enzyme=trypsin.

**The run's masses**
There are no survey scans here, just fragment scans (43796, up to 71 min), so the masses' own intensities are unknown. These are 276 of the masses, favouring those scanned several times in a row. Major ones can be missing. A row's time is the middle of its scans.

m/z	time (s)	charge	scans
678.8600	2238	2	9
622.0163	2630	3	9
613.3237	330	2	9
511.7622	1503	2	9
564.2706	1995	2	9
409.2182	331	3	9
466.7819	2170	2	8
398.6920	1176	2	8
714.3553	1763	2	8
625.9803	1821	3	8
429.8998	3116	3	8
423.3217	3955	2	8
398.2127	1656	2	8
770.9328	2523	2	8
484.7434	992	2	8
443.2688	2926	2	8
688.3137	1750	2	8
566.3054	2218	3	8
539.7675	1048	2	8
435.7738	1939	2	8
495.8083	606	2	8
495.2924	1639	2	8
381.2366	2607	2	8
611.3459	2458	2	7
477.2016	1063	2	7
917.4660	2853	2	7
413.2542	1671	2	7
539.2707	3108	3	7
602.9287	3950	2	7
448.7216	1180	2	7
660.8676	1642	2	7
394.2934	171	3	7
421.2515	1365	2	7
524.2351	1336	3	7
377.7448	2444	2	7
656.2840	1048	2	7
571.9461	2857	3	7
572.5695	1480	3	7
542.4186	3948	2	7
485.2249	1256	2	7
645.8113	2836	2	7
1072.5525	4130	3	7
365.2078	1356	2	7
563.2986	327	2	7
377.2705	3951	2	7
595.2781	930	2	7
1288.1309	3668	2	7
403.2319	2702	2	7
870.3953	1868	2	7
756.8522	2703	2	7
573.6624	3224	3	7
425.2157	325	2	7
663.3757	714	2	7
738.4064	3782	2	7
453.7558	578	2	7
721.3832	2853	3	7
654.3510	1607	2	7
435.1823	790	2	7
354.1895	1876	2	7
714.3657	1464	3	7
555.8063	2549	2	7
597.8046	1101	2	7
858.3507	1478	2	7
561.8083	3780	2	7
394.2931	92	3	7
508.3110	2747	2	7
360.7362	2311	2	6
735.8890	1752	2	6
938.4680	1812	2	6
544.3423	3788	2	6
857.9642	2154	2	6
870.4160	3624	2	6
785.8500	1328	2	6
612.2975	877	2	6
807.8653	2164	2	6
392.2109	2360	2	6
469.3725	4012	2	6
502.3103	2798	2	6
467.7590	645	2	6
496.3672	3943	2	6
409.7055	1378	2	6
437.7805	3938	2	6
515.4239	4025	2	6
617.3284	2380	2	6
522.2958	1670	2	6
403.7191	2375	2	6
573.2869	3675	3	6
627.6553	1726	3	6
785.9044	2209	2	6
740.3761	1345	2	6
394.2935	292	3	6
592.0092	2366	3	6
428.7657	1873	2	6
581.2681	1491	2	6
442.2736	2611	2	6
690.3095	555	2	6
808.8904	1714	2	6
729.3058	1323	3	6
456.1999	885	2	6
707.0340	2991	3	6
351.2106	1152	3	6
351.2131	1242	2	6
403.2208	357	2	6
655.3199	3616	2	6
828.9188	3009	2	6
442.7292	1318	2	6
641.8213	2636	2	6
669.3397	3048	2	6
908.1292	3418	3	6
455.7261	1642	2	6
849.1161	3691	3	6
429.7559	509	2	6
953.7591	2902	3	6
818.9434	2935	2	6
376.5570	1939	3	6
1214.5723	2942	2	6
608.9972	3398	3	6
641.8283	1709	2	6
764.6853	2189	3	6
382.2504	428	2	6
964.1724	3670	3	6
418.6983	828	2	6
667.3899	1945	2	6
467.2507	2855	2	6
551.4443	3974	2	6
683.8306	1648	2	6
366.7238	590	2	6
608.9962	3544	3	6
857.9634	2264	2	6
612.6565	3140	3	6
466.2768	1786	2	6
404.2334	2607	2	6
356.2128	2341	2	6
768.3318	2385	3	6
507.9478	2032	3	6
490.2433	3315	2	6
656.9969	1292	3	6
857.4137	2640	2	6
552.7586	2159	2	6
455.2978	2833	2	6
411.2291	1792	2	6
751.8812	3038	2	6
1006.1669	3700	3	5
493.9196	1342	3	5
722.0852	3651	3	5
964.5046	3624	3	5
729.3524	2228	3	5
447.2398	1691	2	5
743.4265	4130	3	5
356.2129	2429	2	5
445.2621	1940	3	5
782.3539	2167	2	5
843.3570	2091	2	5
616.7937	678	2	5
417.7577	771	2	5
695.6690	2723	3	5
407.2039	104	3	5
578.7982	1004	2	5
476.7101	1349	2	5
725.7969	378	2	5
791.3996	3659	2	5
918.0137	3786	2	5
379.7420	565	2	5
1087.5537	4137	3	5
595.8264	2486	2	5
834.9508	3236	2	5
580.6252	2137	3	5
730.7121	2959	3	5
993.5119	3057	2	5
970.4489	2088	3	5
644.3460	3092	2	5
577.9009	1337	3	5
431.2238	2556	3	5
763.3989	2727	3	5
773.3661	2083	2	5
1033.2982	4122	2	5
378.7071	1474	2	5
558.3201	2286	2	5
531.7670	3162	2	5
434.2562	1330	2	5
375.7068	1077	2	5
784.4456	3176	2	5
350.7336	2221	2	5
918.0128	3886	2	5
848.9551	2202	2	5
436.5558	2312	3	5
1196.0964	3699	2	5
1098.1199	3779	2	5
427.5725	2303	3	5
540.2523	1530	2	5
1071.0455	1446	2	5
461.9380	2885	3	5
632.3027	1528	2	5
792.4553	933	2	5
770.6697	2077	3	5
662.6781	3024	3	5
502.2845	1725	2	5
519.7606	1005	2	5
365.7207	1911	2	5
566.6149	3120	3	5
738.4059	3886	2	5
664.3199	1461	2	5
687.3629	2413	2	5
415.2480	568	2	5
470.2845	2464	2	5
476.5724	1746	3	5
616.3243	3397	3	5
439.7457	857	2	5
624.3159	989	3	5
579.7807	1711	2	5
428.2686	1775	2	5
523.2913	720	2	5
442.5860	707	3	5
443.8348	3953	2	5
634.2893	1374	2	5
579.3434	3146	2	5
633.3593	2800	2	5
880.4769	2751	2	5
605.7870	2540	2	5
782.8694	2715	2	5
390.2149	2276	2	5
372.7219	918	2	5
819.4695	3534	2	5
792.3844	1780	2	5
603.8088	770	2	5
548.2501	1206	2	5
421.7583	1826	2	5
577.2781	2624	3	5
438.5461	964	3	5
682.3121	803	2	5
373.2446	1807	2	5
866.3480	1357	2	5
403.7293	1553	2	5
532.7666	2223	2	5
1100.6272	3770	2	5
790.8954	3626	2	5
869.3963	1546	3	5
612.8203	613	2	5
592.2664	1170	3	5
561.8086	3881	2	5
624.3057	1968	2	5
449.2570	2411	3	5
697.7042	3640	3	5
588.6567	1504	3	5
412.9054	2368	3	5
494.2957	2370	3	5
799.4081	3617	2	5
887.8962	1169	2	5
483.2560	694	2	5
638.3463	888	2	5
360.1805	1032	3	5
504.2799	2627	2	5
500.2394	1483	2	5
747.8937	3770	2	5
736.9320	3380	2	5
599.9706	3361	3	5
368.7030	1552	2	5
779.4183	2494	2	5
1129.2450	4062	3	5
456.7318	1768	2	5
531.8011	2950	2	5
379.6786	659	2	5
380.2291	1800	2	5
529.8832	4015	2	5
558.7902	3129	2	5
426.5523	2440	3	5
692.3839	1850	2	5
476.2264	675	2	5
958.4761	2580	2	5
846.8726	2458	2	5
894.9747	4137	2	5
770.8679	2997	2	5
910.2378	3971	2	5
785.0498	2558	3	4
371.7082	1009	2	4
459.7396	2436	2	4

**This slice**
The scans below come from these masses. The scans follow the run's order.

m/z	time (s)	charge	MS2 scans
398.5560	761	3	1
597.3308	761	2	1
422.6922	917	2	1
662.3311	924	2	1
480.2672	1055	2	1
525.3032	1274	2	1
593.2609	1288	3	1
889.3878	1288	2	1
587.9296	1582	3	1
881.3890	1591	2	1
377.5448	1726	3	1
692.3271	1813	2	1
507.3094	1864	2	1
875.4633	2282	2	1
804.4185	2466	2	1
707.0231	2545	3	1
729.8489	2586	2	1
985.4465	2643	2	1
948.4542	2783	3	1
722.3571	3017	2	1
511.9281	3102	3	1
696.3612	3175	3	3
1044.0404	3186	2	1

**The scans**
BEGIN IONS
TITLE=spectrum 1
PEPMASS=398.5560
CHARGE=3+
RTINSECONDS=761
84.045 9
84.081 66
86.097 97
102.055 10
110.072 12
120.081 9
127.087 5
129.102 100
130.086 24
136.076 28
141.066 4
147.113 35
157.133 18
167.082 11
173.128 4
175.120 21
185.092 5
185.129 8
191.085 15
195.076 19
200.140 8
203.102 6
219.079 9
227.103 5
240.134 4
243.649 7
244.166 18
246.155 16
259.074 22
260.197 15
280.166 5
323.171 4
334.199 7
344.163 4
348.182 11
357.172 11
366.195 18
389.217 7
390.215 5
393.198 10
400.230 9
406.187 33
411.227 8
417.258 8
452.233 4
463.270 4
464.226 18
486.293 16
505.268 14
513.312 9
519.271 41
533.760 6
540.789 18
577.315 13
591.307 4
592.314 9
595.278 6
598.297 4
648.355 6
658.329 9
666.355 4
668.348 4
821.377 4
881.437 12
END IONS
Call: IAKEEHPELK (confidence 99%)
Identified fragments:
84.045	immonium E-H2O
84.081	immonium K-NH3
86.097	immonium L/I
102.055	immonium E
110.072	immonium H
129.102	y1-H2O
130.086	y1-NH3
147.113	y1
157.133	a2
185.129	b2
243.649	y4++
260.197	y2
486.293	y4
505.268	y8++
540.789	y9++
881.437	y7

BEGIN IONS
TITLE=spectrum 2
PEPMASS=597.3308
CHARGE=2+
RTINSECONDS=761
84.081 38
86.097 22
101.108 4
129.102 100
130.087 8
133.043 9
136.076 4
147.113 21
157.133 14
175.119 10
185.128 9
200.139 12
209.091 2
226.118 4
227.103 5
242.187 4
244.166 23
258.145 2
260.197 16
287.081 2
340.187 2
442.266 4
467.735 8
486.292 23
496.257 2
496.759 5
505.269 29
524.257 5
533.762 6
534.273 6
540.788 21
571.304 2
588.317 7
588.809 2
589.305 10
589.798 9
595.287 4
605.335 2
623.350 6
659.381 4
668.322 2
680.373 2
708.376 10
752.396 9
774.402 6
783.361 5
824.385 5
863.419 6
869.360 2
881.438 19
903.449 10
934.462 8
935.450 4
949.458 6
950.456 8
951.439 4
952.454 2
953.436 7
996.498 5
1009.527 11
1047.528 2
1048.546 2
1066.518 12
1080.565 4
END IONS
Same neutral mass as scan 1, in a different charge state and at about the same time. Shared peaks include that scan's b2, y1, y2, y4, y7, y8++ and y9++.
Call: IAKEEHPELK (confidence 99%)
Identified fragments:
84.081	immonium K-NH3
86.097	immonium L/I
101.108	immonium K
129.102	y1-H2O
130.087	y1-NH3
147.113	y1
157.133	a2
185.128	b2
200.139	int. AK
209.091	int. PE-H2O
227.103	int. PE
242.187	y2-H2O
258.145	int. KE
260.197	y2
340.187	int. PEL
442.266	b4
467.735	b8++
486.292	y4
496.759	y8-NH3++
505.269	y8++
540.788	y9++
571.304	b5
605.335	y5-H2O
623.350	y5
752.396	y6
863.419	y7-H2O
881.438	y7
934.462	b8
1009.527	y8
1080.565	y9

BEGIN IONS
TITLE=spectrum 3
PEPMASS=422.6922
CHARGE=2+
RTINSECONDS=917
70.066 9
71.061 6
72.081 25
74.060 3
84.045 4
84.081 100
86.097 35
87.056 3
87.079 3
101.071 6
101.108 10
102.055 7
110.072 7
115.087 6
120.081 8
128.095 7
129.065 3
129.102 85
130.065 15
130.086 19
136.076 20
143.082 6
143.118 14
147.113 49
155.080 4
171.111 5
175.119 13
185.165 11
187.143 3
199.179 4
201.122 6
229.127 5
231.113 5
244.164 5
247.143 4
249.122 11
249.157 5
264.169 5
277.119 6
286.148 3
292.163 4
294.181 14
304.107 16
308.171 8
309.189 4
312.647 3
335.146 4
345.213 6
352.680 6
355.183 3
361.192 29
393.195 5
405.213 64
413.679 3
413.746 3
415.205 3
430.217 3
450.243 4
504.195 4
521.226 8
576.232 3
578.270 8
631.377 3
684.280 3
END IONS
Call: unknown

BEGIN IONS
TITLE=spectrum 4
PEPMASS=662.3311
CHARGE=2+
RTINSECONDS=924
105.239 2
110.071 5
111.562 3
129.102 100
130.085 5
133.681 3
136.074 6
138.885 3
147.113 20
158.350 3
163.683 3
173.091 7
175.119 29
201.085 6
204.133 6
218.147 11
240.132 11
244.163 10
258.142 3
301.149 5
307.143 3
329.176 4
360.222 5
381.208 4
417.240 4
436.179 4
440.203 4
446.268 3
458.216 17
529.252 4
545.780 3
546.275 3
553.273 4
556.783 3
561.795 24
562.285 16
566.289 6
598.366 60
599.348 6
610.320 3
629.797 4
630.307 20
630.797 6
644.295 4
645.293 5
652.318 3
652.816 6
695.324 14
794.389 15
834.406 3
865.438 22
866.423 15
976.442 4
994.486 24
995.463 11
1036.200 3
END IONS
Call: AEKEAVEANYAK at M+1 (confidence 99%)
Identified fragments:
129.102	y1-H2O
130.085	y1-NH3
136.074	immonium Y
147.113	y1
173.091	a2
201.085	b2
218.147	y2
329.176	b3
381.208	y3
440.203	b4-H2O
458.216	b4
529.252	b5
553.273	b10++
561.795	y10++
566.289	y5
610.320	b6-H2O
652.816	prec-H2O++
695.324	y6
794.389	y7
865.438	y8
994.486	y9

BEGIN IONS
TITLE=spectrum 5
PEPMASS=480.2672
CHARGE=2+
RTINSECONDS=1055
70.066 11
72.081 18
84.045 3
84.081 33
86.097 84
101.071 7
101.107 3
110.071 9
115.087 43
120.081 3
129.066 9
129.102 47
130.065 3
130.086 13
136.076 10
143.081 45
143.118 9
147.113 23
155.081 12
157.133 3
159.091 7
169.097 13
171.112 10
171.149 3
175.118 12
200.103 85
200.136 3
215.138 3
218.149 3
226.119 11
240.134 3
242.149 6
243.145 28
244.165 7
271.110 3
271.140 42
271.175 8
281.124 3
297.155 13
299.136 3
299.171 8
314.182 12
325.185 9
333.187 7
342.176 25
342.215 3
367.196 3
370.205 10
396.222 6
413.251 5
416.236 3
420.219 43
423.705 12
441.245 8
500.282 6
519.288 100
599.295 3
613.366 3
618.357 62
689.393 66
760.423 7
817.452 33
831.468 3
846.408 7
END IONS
Call: AAGAAVVSTGR (confidence 99%)
Identified fragments:
72.081	immonium V
101.071	int. AG-CO
115.087	a2
129.066	int. AG
143.081	b2
143.118	int. AV-CO
171.112	int. AV
175.118	y1
200.103	b3
242.149	int. AAV
243.145	a4
271.140	b4
299.171	int. GAAV
314.182	a5
333.187	y3
342.176	b5
413.251	a6
420.219	y4
441.245	b6
519.288	y5
618.357	y6
689.393	y7
760.423	y8
817.452	y9

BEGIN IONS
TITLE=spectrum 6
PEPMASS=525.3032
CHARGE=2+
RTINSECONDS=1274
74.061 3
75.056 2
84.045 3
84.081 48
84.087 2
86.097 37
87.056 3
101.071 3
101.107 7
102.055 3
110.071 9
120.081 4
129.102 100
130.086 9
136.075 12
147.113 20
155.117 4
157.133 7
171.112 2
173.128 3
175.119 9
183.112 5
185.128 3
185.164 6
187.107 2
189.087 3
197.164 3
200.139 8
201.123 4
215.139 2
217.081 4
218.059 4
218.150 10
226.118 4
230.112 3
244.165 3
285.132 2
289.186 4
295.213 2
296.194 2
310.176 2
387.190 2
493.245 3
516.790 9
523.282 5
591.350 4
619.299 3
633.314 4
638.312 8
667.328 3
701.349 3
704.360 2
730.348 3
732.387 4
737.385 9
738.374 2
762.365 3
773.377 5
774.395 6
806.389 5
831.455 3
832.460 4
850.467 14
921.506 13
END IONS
Call: KALVDAYAAK (confidence 99%)
Identified fragments:
84.081	immonium K-NH3
86.097	immonium L/I
101.107	a1
129.102	y1-H2O
130.086	y1-NH3
136.075	immonium Y
147.113	y1
183.112	b2-NH3
200.139	b2
201.123	y2-NH3
218.150	y2
289.186	y3
295.213	b3-H2O
296.194	b3-NH3
516.790	prec-NH3++
523.282	y5
638.312	y6
737.385	y7
832.460	b8
850.467	y8
921.506	y9

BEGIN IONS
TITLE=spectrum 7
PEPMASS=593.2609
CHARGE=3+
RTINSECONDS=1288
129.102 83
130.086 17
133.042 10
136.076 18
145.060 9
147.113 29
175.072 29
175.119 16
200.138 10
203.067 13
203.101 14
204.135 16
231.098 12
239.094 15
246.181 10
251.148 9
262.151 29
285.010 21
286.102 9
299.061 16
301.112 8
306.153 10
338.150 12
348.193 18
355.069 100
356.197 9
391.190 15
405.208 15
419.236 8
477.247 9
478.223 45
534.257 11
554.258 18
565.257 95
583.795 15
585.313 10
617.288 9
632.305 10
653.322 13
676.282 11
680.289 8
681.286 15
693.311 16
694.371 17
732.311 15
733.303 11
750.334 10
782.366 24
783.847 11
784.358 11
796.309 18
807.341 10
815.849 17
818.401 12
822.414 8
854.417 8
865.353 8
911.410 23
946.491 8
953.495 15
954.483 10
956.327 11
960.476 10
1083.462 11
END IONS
Call: FPAHLQQC[Carbamidomethyl]DM[Oxidation]ESNGK (confidence 99%)
Identified fragments:
129.102	y1-H2O
130.086	y1-NH3
133.042	immonium C(cam)
147.113	y1
204.135	y2
405.208	y4
534.257	y5
617.288	y6-CH4SO
681.286	y6
694.371	b6
732.311	y7-CH4SO
783.847	y14-CH4SO++
796.309	y7
807.341	b14-H2O++
815.849	y14++
822.414	b7
956.327	y8

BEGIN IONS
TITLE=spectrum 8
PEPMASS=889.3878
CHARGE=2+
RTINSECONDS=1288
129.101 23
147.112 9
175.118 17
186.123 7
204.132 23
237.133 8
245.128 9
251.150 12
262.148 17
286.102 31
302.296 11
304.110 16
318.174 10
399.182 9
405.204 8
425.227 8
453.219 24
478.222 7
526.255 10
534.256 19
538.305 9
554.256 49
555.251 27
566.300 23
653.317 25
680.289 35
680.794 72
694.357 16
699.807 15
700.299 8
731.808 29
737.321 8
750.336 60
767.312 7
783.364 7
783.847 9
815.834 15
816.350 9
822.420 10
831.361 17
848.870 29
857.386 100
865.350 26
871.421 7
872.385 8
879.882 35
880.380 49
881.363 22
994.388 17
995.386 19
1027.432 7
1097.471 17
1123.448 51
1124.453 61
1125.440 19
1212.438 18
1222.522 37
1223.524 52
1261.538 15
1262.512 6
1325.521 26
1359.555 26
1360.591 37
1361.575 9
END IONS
The same neutral mass as scan 7, in a different charge state and at about the same time. The peaks in common include scan 7's b6, b7, y1, y2, y4, y5 and y14++.
Call: FPAHLQQC[Carbamidomethyl]DM[Oxidation]ESNGK (confidence 99%)
Identified fragments:
129.101	y1-H2O
147.112	y1
186.123	y2-H2O
204.132	y2
245.128	b2
318.174	y3
405.204	y4
425.227	a4
453.219	b4
534.256	y5
538.305	a5
566.300	b5
694.357	b6
731.808	y12++
767.312	y13++
783.847	y14-CH4SO++
815.834	y14++
822.420	b7
880.380	prec-H2O++
1097.471	b9
1212.438	y10
1261.538	y11-CH4SO
1325.521	y11

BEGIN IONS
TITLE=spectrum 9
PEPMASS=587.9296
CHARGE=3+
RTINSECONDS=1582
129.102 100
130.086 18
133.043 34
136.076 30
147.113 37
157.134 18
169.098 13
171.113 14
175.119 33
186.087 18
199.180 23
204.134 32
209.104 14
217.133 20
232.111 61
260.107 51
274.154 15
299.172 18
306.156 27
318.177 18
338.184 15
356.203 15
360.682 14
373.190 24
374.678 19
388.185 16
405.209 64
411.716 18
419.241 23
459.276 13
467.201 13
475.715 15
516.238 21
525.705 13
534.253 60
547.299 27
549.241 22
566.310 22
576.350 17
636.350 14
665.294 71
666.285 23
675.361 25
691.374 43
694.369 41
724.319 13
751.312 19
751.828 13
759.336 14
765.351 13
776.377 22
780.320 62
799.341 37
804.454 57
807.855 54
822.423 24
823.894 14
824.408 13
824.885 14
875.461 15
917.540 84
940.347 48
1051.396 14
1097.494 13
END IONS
Relative to scan 7, the neutral mass is about 15.99 Da lighter. Shared peaks include that scan's b6, b7, y1, y2, y4 and y5. Shifted by that mass, divided by the ion's charge: scan 7's y6 to 665.294, y7 to 780.320, y8 to 940.347, y14++ to 807.855.
Call: FPAHLQQC[Carbamidomethyl]DMESNGK (confidence 99%)
Identified fragments:
129.102	y1-H2O
130.086	y1-NH3
133.043	immonium C(cam)
147.113	y1
169.098	int. PA
204.134	y2
209.104	int. AH
217.133	a2
306.156	int. PAH
318.177	y3
388.185	y4-NH3
405.209	y4
411.716	b7++
419.241	int. PAHL
516.238	y5-H2O
525.705	y9-H2O++
534.253	y5
547.299	int. PAHLQ
549.241	b9++
566.310	b5
665.294	y6
675.361	int. PAHLQQ
694.369	b6
759.336	y13++
780.320	y7
807.855	y14++
822.423	b7
940.347	y8
1097.494	b9

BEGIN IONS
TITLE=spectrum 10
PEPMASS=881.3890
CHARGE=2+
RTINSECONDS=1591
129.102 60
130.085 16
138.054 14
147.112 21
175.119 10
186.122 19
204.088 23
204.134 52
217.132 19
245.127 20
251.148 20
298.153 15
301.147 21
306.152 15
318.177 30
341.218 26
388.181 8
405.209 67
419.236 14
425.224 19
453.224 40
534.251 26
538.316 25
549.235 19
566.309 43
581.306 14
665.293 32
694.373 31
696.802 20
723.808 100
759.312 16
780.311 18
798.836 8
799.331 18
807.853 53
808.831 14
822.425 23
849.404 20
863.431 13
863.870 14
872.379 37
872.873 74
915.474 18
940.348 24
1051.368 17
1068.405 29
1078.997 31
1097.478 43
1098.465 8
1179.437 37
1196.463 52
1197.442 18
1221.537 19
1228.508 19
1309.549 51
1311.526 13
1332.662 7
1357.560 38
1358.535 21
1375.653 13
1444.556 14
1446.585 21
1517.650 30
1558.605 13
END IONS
Same neutral mass as scan 9, in a different charge state and at about the same time. Shared peaks include scan 9's y2, y3, y4, y5, y6, y7, y8 and y14++.
Call: FPAHLQQC[Carbamidomethyl]DMESNGK (confidence 99%)
Identified fragments:
129.102	y1-H2O
130.085	y1-NH3
147.112	y1
186.122	y2-H2O
204.134	y2
217.132	a2
245.127	b2
251.148	int. HL
298.153	b3-H2O
301.147	y3-NH3
318.177	y3
388.181	y4-NH3
405.209	y4
419.236	int. PAHL
453.224	b4
534.251	y5
538.316	a5
566.309	b5
665.293	y6
694.373	b6
723.808	y12++
780.311	y7
798.836	y14-H2O++
799.331	b14-H2O++
807.853	y14++
822.425	b7
872.379	prec-H2O++
872.873	prec-NH3++
940.348	y8
1051.368	y9-NH3
1068.405	y9
1097.478	b9
1179.437	y10-NH3
1196.463	y10
1228.508	b10
1309.549	y11
1357.560	b11
1517.650	y13

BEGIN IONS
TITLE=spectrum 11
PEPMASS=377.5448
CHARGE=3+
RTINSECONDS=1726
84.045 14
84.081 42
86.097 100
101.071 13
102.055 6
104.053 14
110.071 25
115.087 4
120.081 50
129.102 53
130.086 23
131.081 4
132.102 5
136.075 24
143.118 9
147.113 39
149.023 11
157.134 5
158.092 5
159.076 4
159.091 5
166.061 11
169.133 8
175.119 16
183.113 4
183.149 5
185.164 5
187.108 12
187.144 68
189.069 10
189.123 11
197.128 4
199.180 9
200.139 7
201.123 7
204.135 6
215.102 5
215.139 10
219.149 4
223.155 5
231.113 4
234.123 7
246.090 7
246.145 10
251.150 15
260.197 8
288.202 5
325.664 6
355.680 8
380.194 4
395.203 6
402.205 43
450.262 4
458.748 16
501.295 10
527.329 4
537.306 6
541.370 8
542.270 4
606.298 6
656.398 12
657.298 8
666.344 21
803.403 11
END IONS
Call: TIIHESFGVK (confidence 99%)
Identified fragments:
84.045	immonium E-H2O
84.081	immonium K-NH3
86.097	immonium L/I
102.055	immonium E
110.071	immonium H
120.081	immonium F
129.102	y1-H2O
130.086	y1-NH3
147.113	y1
187.144	a2
197.128	b2-H2O
215.139	b2
223.155	int. IH-CO
251.150	int. IH
380.194	int. IHE
402.205	y7++
458.748	y8++
537.306	y5
666.344	y6
803.403	y7

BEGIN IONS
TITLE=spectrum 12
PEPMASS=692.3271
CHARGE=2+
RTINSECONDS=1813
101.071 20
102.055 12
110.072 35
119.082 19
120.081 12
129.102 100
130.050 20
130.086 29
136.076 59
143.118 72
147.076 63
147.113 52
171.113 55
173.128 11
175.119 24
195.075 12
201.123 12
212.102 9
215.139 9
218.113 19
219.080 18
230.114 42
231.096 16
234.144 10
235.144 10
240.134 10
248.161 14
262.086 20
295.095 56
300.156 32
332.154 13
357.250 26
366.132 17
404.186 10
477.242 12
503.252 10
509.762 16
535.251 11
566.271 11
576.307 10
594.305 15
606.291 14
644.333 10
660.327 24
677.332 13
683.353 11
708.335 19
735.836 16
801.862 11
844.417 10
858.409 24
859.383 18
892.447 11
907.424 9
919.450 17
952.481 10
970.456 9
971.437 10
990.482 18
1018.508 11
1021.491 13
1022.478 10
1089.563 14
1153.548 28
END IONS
Call: AVEIKDGAYAAM[Oxidation]E (confidence 90%)
Identified fragments:
102.055	immonium E
130.050	y1-H2O
136.076	immonium Y
143.118	a2
171.113	b2
231.096	y2-CH4SO
295.095	y2
300.156	b3
366.132	y3
509.762	b10++
660.327	prec-CH4SO++
1018.508	b10
1089.563	b11

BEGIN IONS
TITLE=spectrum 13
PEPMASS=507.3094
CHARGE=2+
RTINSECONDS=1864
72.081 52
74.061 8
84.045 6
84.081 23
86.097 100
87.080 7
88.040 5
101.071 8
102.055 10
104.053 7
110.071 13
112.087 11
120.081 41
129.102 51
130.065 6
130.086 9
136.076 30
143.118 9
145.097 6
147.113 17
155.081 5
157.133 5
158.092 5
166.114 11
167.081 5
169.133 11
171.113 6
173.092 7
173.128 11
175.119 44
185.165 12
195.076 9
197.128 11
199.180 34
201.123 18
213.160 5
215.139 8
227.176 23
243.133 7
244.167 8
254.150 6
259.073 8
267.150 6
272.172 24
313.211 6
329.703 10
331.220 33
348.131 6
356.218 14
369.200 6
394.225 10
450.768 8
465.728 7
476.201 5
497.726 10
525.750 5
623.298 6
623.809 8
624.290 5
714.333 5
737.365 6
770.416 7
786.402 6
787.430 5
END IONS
Call: LLEIVDRR (confidence 95%)
Identified fragments:
72.081	immonium V
84.045	immonium E-H2O
86.097	immonium L/I
88.040	immonium D
102.055	immonium E
112.087	immonium R-NH3
158.092	y1-NH3
175.119	y1
199.180	a2
227.176	b2
313.211	y2-H2O
329.703	y5++
331.220	y2
356.218	b3
394.225	y6++
450.768	y7++
770.416	y6-NH3

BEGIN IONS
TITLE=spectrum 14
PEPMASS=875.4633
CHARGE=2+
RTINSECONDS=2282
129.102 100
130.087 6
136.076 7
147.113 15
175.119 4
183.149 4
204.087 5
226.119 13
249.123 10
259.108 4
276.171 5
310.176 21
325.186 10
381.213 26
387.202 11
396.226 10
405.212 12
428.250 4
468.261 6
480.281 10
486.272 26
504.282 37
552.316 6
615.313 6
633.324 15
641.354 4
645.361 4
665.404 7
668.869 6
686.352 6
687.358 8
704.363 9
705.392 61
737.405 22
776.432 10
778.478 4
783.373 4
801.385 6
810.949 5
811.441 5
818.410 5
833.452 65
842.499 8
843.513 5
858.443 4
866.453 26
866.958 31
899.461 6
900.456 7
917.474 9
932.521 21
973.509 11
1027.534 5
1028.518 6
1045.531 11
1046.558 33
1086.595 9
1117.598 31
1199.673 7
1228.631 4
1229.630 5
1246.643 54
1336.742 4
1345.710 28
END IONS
Call: EFKVEANVGAPQVAYK (confidence 99%)
Identified fragments:
129.102	y1-H2O
130.087	y1-NH3
136.076	immonium Y
147.113	y1
226.119	int. PQ
249.123	a2
259.108	b2-H2O
276.171	int. FK
310.176	y2
325.186	int. PQV
381.213	y3
387.202	b3-H2O
396.226	int. APQV
405.212	b3
428.250	int. KVEA
480.281	y4
486.272	b4-H2O
504.282	b4
615.313	b5-H2O
633.324	b5
686.352	b6-H2O
704.363	b6
705.392	y6
737.405	y14++
776.432	y7
801.385	b7-NH3
818.410	b7
833.452	y8
866.453	prec-H2O++
866.958	prec-H2O++ iso1
899.461	b8-H2O
917.474	b8
932.521	y9
1045.531	b10
1046.558	y10
1117.598	y11
1228.631	y12-H2O
1229.630	y12-H2O iso1
1246.643	y12
1345.710	y13

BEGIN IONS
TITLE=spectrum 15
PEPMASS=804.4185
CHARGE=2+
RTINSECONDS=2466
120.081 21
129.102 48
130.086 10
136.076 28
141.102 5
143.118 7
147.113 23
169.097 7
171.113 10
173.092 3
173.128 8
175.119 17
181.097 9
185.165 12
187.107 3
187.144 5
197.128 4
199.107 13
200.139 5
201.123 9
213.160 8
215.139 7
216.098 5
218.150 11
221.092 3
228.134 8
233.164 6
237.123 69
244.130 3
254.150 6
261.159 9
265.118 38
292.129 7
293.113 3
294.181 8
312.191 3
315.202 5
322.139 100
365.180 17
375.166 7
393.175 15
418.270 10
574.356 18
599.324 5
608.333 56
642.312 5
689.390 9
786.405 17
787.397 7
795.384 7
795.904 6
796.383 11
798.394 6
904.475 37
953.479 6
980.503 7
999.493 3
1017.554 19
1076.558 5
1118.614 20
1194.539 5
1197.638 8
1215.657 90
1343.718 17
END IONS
Call: TYGAPTITNDGVSIAK (confidence 99%)
Identified fragments:
129.102	y1-H2O
130.086	y1-NH3
136.076	immonium Y
141.102	int. AP-CO
147.113	y1
169.097	int. AP
171.113	int. PT-CO
181.097	int. PT-H2O
187.107	int. VS
187.144	int. TI-CO
197.128	int. TI-H2O
199.107	int. PT
200.139	y2-H2O
201.123	y2-NH3
215.139	int. TI
216.098	int. TN
218.150	y2
221.092	int. YG
237.123	a2
244.130	int. GVS
265.118	b2
292.129	int. YGA
294.181	int. PTI-H2O
312.191	int. PTI
322.139	b3
365.180	a4
375.166	b4-H2O
393.175	b4
418.270	y4
574.356	y6
599.324	y12-H2O++
608.333	y12++
642.312	int. PTITND
689.390	y7
786.405	y8-NH3
787.397	b8-H2O
795.904	prec-NH3++
904.475	y9
1017.554	y10
1118.614	y11
1197.638	y12-H2O
1215.657	y12
1343.718	y14

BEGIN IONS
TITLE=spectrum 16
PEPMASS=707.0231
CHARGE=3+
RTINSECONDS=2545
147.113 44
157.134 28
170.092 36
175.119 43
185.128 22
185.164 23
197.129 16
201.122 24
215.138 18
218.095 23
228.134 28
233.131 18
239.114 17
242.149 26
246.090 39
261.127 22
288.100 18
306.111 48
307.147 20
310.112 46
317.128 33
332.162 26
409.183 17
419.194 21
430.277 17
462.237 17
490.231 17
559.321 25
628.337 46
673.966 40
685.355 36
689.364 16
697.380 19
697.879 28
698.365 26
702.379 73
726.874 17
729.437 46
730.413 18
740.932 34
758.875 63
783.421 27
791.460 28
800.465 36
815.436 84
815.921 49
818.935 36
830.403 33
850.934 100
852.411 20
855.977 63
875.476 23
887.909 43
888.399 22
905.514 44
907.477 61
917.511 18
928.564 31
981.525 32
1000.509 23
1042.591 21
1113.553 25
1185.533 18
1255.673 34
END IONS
Call: ASM[Oxidation]LAIM[Oxidation]NPDDKAGLEAALR (confidence 99%)
Identified fragments:
175.119	y1
242.149	int. AGL
288.100	b3-H2O
306.111	b3
332.162	int. M[Oxidation]LA
419.194	b4
430.277	y4
462.237	a5
490.231	b5
559.321	y5
628.337	y12++
685.355	y13++
726.874	y14-CH4SO++
729.437	y7
758.875	y14++
800.465	y8
818.935	y16-CH4SO++
850.934	y16++
875.476	y17-CH4SO++
907.477	y17++
928.564	y9
1255.673	y12

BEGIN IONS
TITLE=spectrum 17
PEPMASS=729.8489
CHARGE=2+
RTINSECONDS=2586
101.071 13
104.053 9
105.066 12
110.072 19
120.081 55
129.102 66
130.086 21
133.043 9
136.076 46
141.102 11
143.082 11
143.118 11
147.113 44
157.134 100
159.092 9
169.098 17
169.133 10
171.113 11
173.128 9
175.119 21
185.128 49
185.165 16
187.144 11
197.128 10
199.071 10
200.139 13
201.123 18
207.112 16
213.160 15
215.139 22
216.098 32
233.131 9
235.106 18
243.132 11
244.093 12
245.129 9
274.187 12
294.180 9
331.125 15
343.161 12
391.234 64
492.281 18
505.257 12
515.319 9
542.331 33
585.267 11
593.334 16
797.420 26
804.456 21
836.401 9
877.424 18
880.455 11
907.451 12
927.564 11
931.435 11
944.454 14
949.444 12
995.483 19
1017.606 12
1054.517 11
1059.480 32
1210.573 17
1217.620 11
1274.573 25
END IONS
Call: AISQDM[Oxidation]GFTTPFK (confidence 99%)
Identified fragments:
101.071	immonium Q
104.053	immonium M
120.081	immonium F
129.102	y1-H2O
130.086	y1-NH3
147.113	y1
157.134	a2
185.128	b2
294.180	y2
331.125	int. SQD
391.234	y3
492.281	y4
585.267	y10-H2O++
593.334	y5
797.420	y7
880.455	y8-CH4SO
944.454	y8
995.483	y9-CH4SO
1059.480	y9
1210.573	y11-CH4SO
1274.573	y11

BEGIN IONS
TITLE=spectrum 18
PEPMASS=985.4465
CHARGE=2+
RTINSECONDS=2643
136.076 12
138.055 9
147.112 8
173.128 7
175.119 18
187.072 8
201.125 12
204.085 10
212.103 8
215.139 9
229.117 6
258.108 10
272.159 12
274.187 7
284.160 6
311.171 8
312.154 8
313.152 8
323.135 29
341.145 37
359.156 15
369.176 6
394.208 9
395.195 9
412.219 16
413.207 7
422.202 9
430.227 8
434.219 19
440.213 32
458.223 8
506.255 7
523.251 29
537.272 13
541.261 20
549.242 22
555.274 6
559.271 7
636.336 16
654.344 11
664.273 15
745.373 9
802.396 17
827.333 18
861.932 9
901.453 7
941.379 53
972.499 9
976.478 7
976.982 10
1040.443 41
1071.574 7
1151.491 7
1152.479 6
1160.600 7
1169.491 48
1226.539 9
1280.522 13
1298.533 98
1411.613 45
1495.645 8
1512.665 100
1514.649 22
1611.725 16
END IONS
Call: EGATVTIEEVNYDDC[Carbamidomethyl]VR (confidence 99%)
Identified fragments:
136.076	immonium Y
173.128	int. TV-CO
175.119	y1
187.072	b2
201.125	int. TV
215.139	int. TI
229.117	int. EV
258.108	b3
272.159	int. ATV
274.187	y2
341.145	b4-H2O
359.156	b4
430.227	a5
434.219	y3
440.213	b5-H2O
458.223	b5
541.261	b6-H2O
549.242	y4
559.271	b6
654.344	b7-H2O
664.273	y5
827.333	y6
941.379	y7
1040.443	y8
1151.491	y9-H2O
1169.491	y9
1280.522	y10-H2O
1298.533	y10
1411.613	y11
1495.645	y12-NH3
1512.665	y12
1611.725	y13

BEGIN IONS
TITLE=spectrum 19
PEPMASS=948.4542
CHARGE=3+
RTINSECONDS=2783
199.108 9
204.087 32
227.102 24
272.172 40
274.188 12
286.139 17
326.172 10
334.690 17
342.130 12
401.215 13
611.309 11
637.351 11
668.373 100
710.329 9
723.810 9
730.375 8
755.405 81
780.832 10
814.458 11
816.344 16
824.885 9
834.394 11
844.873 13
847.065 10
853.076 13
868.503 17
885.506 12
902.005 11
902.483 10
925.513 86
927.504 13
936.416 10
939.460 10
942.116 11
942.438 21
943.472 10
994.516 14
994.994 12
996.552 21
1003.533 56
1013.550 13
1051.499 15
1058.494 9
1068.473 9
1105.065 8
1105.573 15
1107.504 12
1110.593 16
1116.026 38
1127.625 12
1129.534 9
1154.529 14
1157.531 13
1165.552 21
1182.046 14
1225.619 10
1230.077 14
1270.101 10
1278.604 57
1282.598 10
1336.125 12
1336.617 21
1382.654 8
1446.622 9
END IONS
Call: IGATHGGISVGEDGATHQC[Carbamidomethyl]LEDFALMR at M+1 (confidence 90%)
Identified fragments:
637.351	y5
710.329	y11++
824.885	y14++
942.116	prec-H2O+++
942.438	prec-NH3+++
994.516	y8
1068.473	y19++
1116.026	y20-H2O++
1154.529	y9
1182.046	y22++
1282.598	y10
1336.617	y25++

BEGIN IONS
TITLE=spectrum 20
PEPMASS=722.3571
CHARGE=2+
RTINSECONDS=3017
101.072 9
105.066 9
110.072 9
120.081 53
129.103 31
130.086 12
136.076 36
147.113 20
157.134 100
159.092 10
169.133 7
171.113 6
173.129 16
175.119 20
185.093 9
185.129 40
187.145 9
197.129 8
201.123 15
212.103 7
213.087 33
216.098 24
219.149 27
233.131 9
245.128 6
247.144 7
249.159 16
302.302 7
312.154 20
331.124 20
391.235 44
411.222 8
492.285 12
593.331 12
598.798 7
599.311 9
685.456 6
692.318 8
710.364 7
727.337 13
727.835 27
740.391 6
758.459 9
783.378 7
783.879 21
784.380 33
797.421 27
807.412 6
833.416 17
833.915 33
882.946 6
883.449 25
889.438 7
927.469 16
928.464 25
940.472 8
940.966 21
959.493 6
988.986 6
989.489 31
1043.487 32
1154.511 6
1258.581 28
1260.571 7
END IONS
Call: AISQDMGFTTPFK at M+1 (confidence 99%)
Identified fragments:
101.072	immonium Q
120.081	immonium F
129.103	y1-H2O
130.086	y1-NH3
147.113	y1
157.134	a2
185.129	b2
331.124	int. SQD
391.235	y3
492.285	y4
593.331	y5
740.391	y6
797.421	y7
928.464	y8
1043.487	y9
1154.511	y10-NH3
1258.581	y11

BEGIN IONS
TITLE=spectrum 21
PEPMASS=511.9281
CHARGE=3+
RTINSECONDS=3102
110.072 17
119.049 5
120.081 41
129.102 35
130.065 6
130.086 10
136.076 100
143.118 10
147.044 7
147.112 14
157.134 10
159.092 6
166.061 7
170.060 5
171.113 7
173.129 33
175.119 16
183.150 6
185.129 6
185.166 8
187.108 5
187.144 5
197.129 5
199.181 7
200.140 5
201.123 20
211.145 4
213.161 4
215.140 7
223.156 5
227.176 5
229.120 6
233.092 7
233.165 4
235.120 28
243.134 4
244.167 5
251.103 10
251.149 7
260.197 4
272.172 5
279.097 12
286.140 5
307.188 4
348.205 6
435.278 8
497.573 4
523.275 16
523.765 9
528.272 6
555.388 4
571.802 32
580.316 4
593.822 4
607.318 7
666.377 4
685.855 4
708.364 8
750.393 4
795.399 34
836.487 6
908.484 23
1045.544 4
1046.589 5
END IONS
Call: YN[Deamidated]IPHISTGDIFR (confidence 99%)
Identified fragments:
110.072	immonium H
120.081	immonium F
136.076	immonium Y
173.129	int. IS-CO
175.119	y1
183.150	int. IP-CO
201.123	int. IS
211.145	int. IP
223.156	int. HI-CO
229.120	int. N[Deamidated]I
235.120	int. PH
251.103	a2
251.149	int. HI
279.097	b2
286.140	int. GDI
348.205	int. IPH
523.275	y9++
571.802	y10++
607.318	y5
685.855	y12++
708.364	y6
795.399	y7
908.484	y8
1045.544	y9

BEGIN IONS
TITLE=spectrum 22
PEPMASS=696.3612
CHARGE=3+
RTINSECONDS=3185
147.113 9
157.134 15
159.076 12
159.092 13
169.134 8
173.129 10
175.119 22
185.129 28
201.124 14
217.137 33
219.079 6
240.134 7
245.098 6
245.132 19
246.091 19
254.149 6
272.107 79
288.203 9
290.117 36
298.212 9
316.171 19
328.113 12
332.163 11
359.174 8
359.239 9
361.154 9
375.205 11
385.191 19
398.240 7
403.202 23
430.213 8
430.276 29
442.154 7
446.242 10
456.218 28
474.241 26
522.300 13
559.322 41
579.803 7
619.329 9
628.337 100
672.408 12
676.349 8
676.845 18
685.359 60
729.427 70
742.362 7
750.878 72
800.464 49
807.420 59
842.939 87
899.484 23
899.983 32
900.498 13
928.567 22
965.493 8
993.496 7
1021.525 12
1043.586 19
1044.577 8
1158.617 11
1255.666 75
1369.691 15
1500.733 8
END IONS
Relative to scan 16, the neutral mass is about 31.99 Da lighter. Recurring here: scan 16's y4, y5, y7, y8, y9, y12, y12++ and y13++.
Call: ASMLAIMNPDDKAGLEAALR (confidence 99%)
Identified fragments:
157.134	int. LA-CO
159.076	b2
175.119	y1
185.129	int. LA
217.137	int. ML-CO
219.079	int. SM
245.132	int. ML
246.091	int. MN
272.107	b3-H2O
288.203	y2
290.117	b3
298.212	int. LAI
316.171	int. MLA
328.113	int. PDD
332.163	int. SML
359.174	int. IMN
359.239	y3
375.205	a4
385.191	b4-H2O
403.202	b4
430.213	int. AIMN
430.276	y4
442.154	int. NPDD
446.242	a5
474.241	b5
522.300	y10++
559.322	y5
579.803	y11++
619.329	y12-H2O++
628.337	y12++
672.408	y6
676.349	y13-H2O++
676.845	y13-NH3++
685.359	y13++
729.427	y7
742.362	y14-NH3++
750.878	y14++
800.464	y8
807.420	y15++
842.939	y16++
899.484	y17++
899.983	y17++ iso1
928.567	y9
1043.586	y10
1158.617	y11
1255.666	y12
1369.691	y13
1500.733	y14

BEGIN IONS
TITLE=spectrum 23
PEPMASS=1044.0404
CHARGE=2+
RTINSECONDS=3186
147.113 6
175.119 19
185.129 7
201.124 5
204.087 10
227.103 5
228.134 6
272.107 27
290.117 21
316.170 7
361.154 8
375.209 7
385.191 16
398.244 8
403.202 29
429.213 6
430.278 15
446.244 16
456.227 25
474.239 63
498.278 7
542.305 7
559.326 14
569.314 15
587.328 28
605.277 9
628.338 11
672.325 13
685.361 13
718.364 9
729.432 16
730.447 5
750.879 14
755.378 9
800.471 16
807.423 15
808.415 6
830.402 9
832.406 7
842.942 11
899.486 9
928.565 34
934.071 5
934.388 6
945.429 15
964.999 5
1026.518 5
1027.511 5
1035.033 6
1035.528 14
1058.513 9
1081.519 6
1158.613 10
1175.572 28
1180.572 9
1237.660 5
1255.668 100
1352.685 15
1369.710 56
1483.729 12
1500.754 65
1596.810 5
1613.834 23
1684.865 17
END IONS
The same neutral mass as scan 22, at another charge and at about the same time. Shared peaks include scan 22's y12++, y13, y13++, y14, y14++, y15++, y16++ and y17++.
Call: ASMLAIMNPDDKAGLEAALR (confidence 90%)
Identified fragments:
175.119	y1
185.129	int. LA
272.107	b3-H2O
290.117	b3
316.170	int. MLA
375.209	a4
385.191	b4-H2O
403.202	b4
430.278	y4
446.244	a5
456.227	b5-H2O
474.239	b5
559.326	y5
569.314	b6-H2O
587.328	b6
628.338	y12++
685.361	y13++
718.364	b7
729.432	y7
750.879	y14++
800.471	y8
807.423	y15++
832.406	b8
842.942	y16++
899.486	y17++
928.565	y9
964.999	y18++
1035.033	prec-H2O++
1035.528	prec-NH3++
1158.613	y11
1237.660	y12-H2O
1255.668	y12
1352.685	y13-NH3
1369.710	y13
1483.729	y14-NH3
1500.754	y14
1596.810	y15-NH3
1613.834	y15
1684.865	y16

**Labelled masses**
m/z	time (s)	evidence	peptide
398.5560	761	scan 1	IAKEEHPELK
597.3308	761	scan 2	IAKEEHPELK
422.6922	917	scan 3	unknown
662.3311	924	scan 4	AEKEAVEANYAK at M+1
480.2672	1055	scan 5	AAGAAVVSTGR
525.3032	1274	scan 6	KALVDAYAAK
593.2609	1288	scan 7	FPAHLQQC[Carbamidomethyl]DM[Oxidation]ESNGK
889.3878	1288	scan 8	FPAHLQQC[Carbamidomethyl]DM[Oxidation]ESNGK
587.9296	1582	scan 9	FPAHLQQC[Carbamidomethyl]DMESNGK
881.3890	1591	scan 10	FPAHLQQC[Carbamidomethyl]DMESNGK
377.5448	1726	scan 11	TIIHESFGVK
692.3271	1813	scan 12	AVEIKDGAYAAM[Oxidation]E
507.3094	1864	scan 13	LLEIVDRR
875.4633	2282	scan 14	EFKVEANVGAPQVAYK
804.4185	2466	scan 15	TYGAPTITNDGVSIAK
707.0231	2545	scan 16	ASM[Oxidation]LAIM[Oxidation]NPDDKAGLEAALR
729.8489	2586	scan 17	AISQDM[Oxidation]GFTTPFK
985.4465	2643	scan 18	EGATVTIEEVNYDDC[Carbamidomethyl]VR
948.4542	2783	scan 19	IGATHGGISVGEDGATHQC[Carbamidomethyl]LEDFALMR at M+1
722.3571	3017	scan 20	AISQDMGFTTPFK at M+1
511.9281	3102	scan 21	YN[Deamidated]IPHISTGDIFR
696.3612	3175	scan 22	ASMLAIMNPDDKAGLEAALR
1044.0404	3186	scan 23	ASMLAIMNPDDKAGLEAALR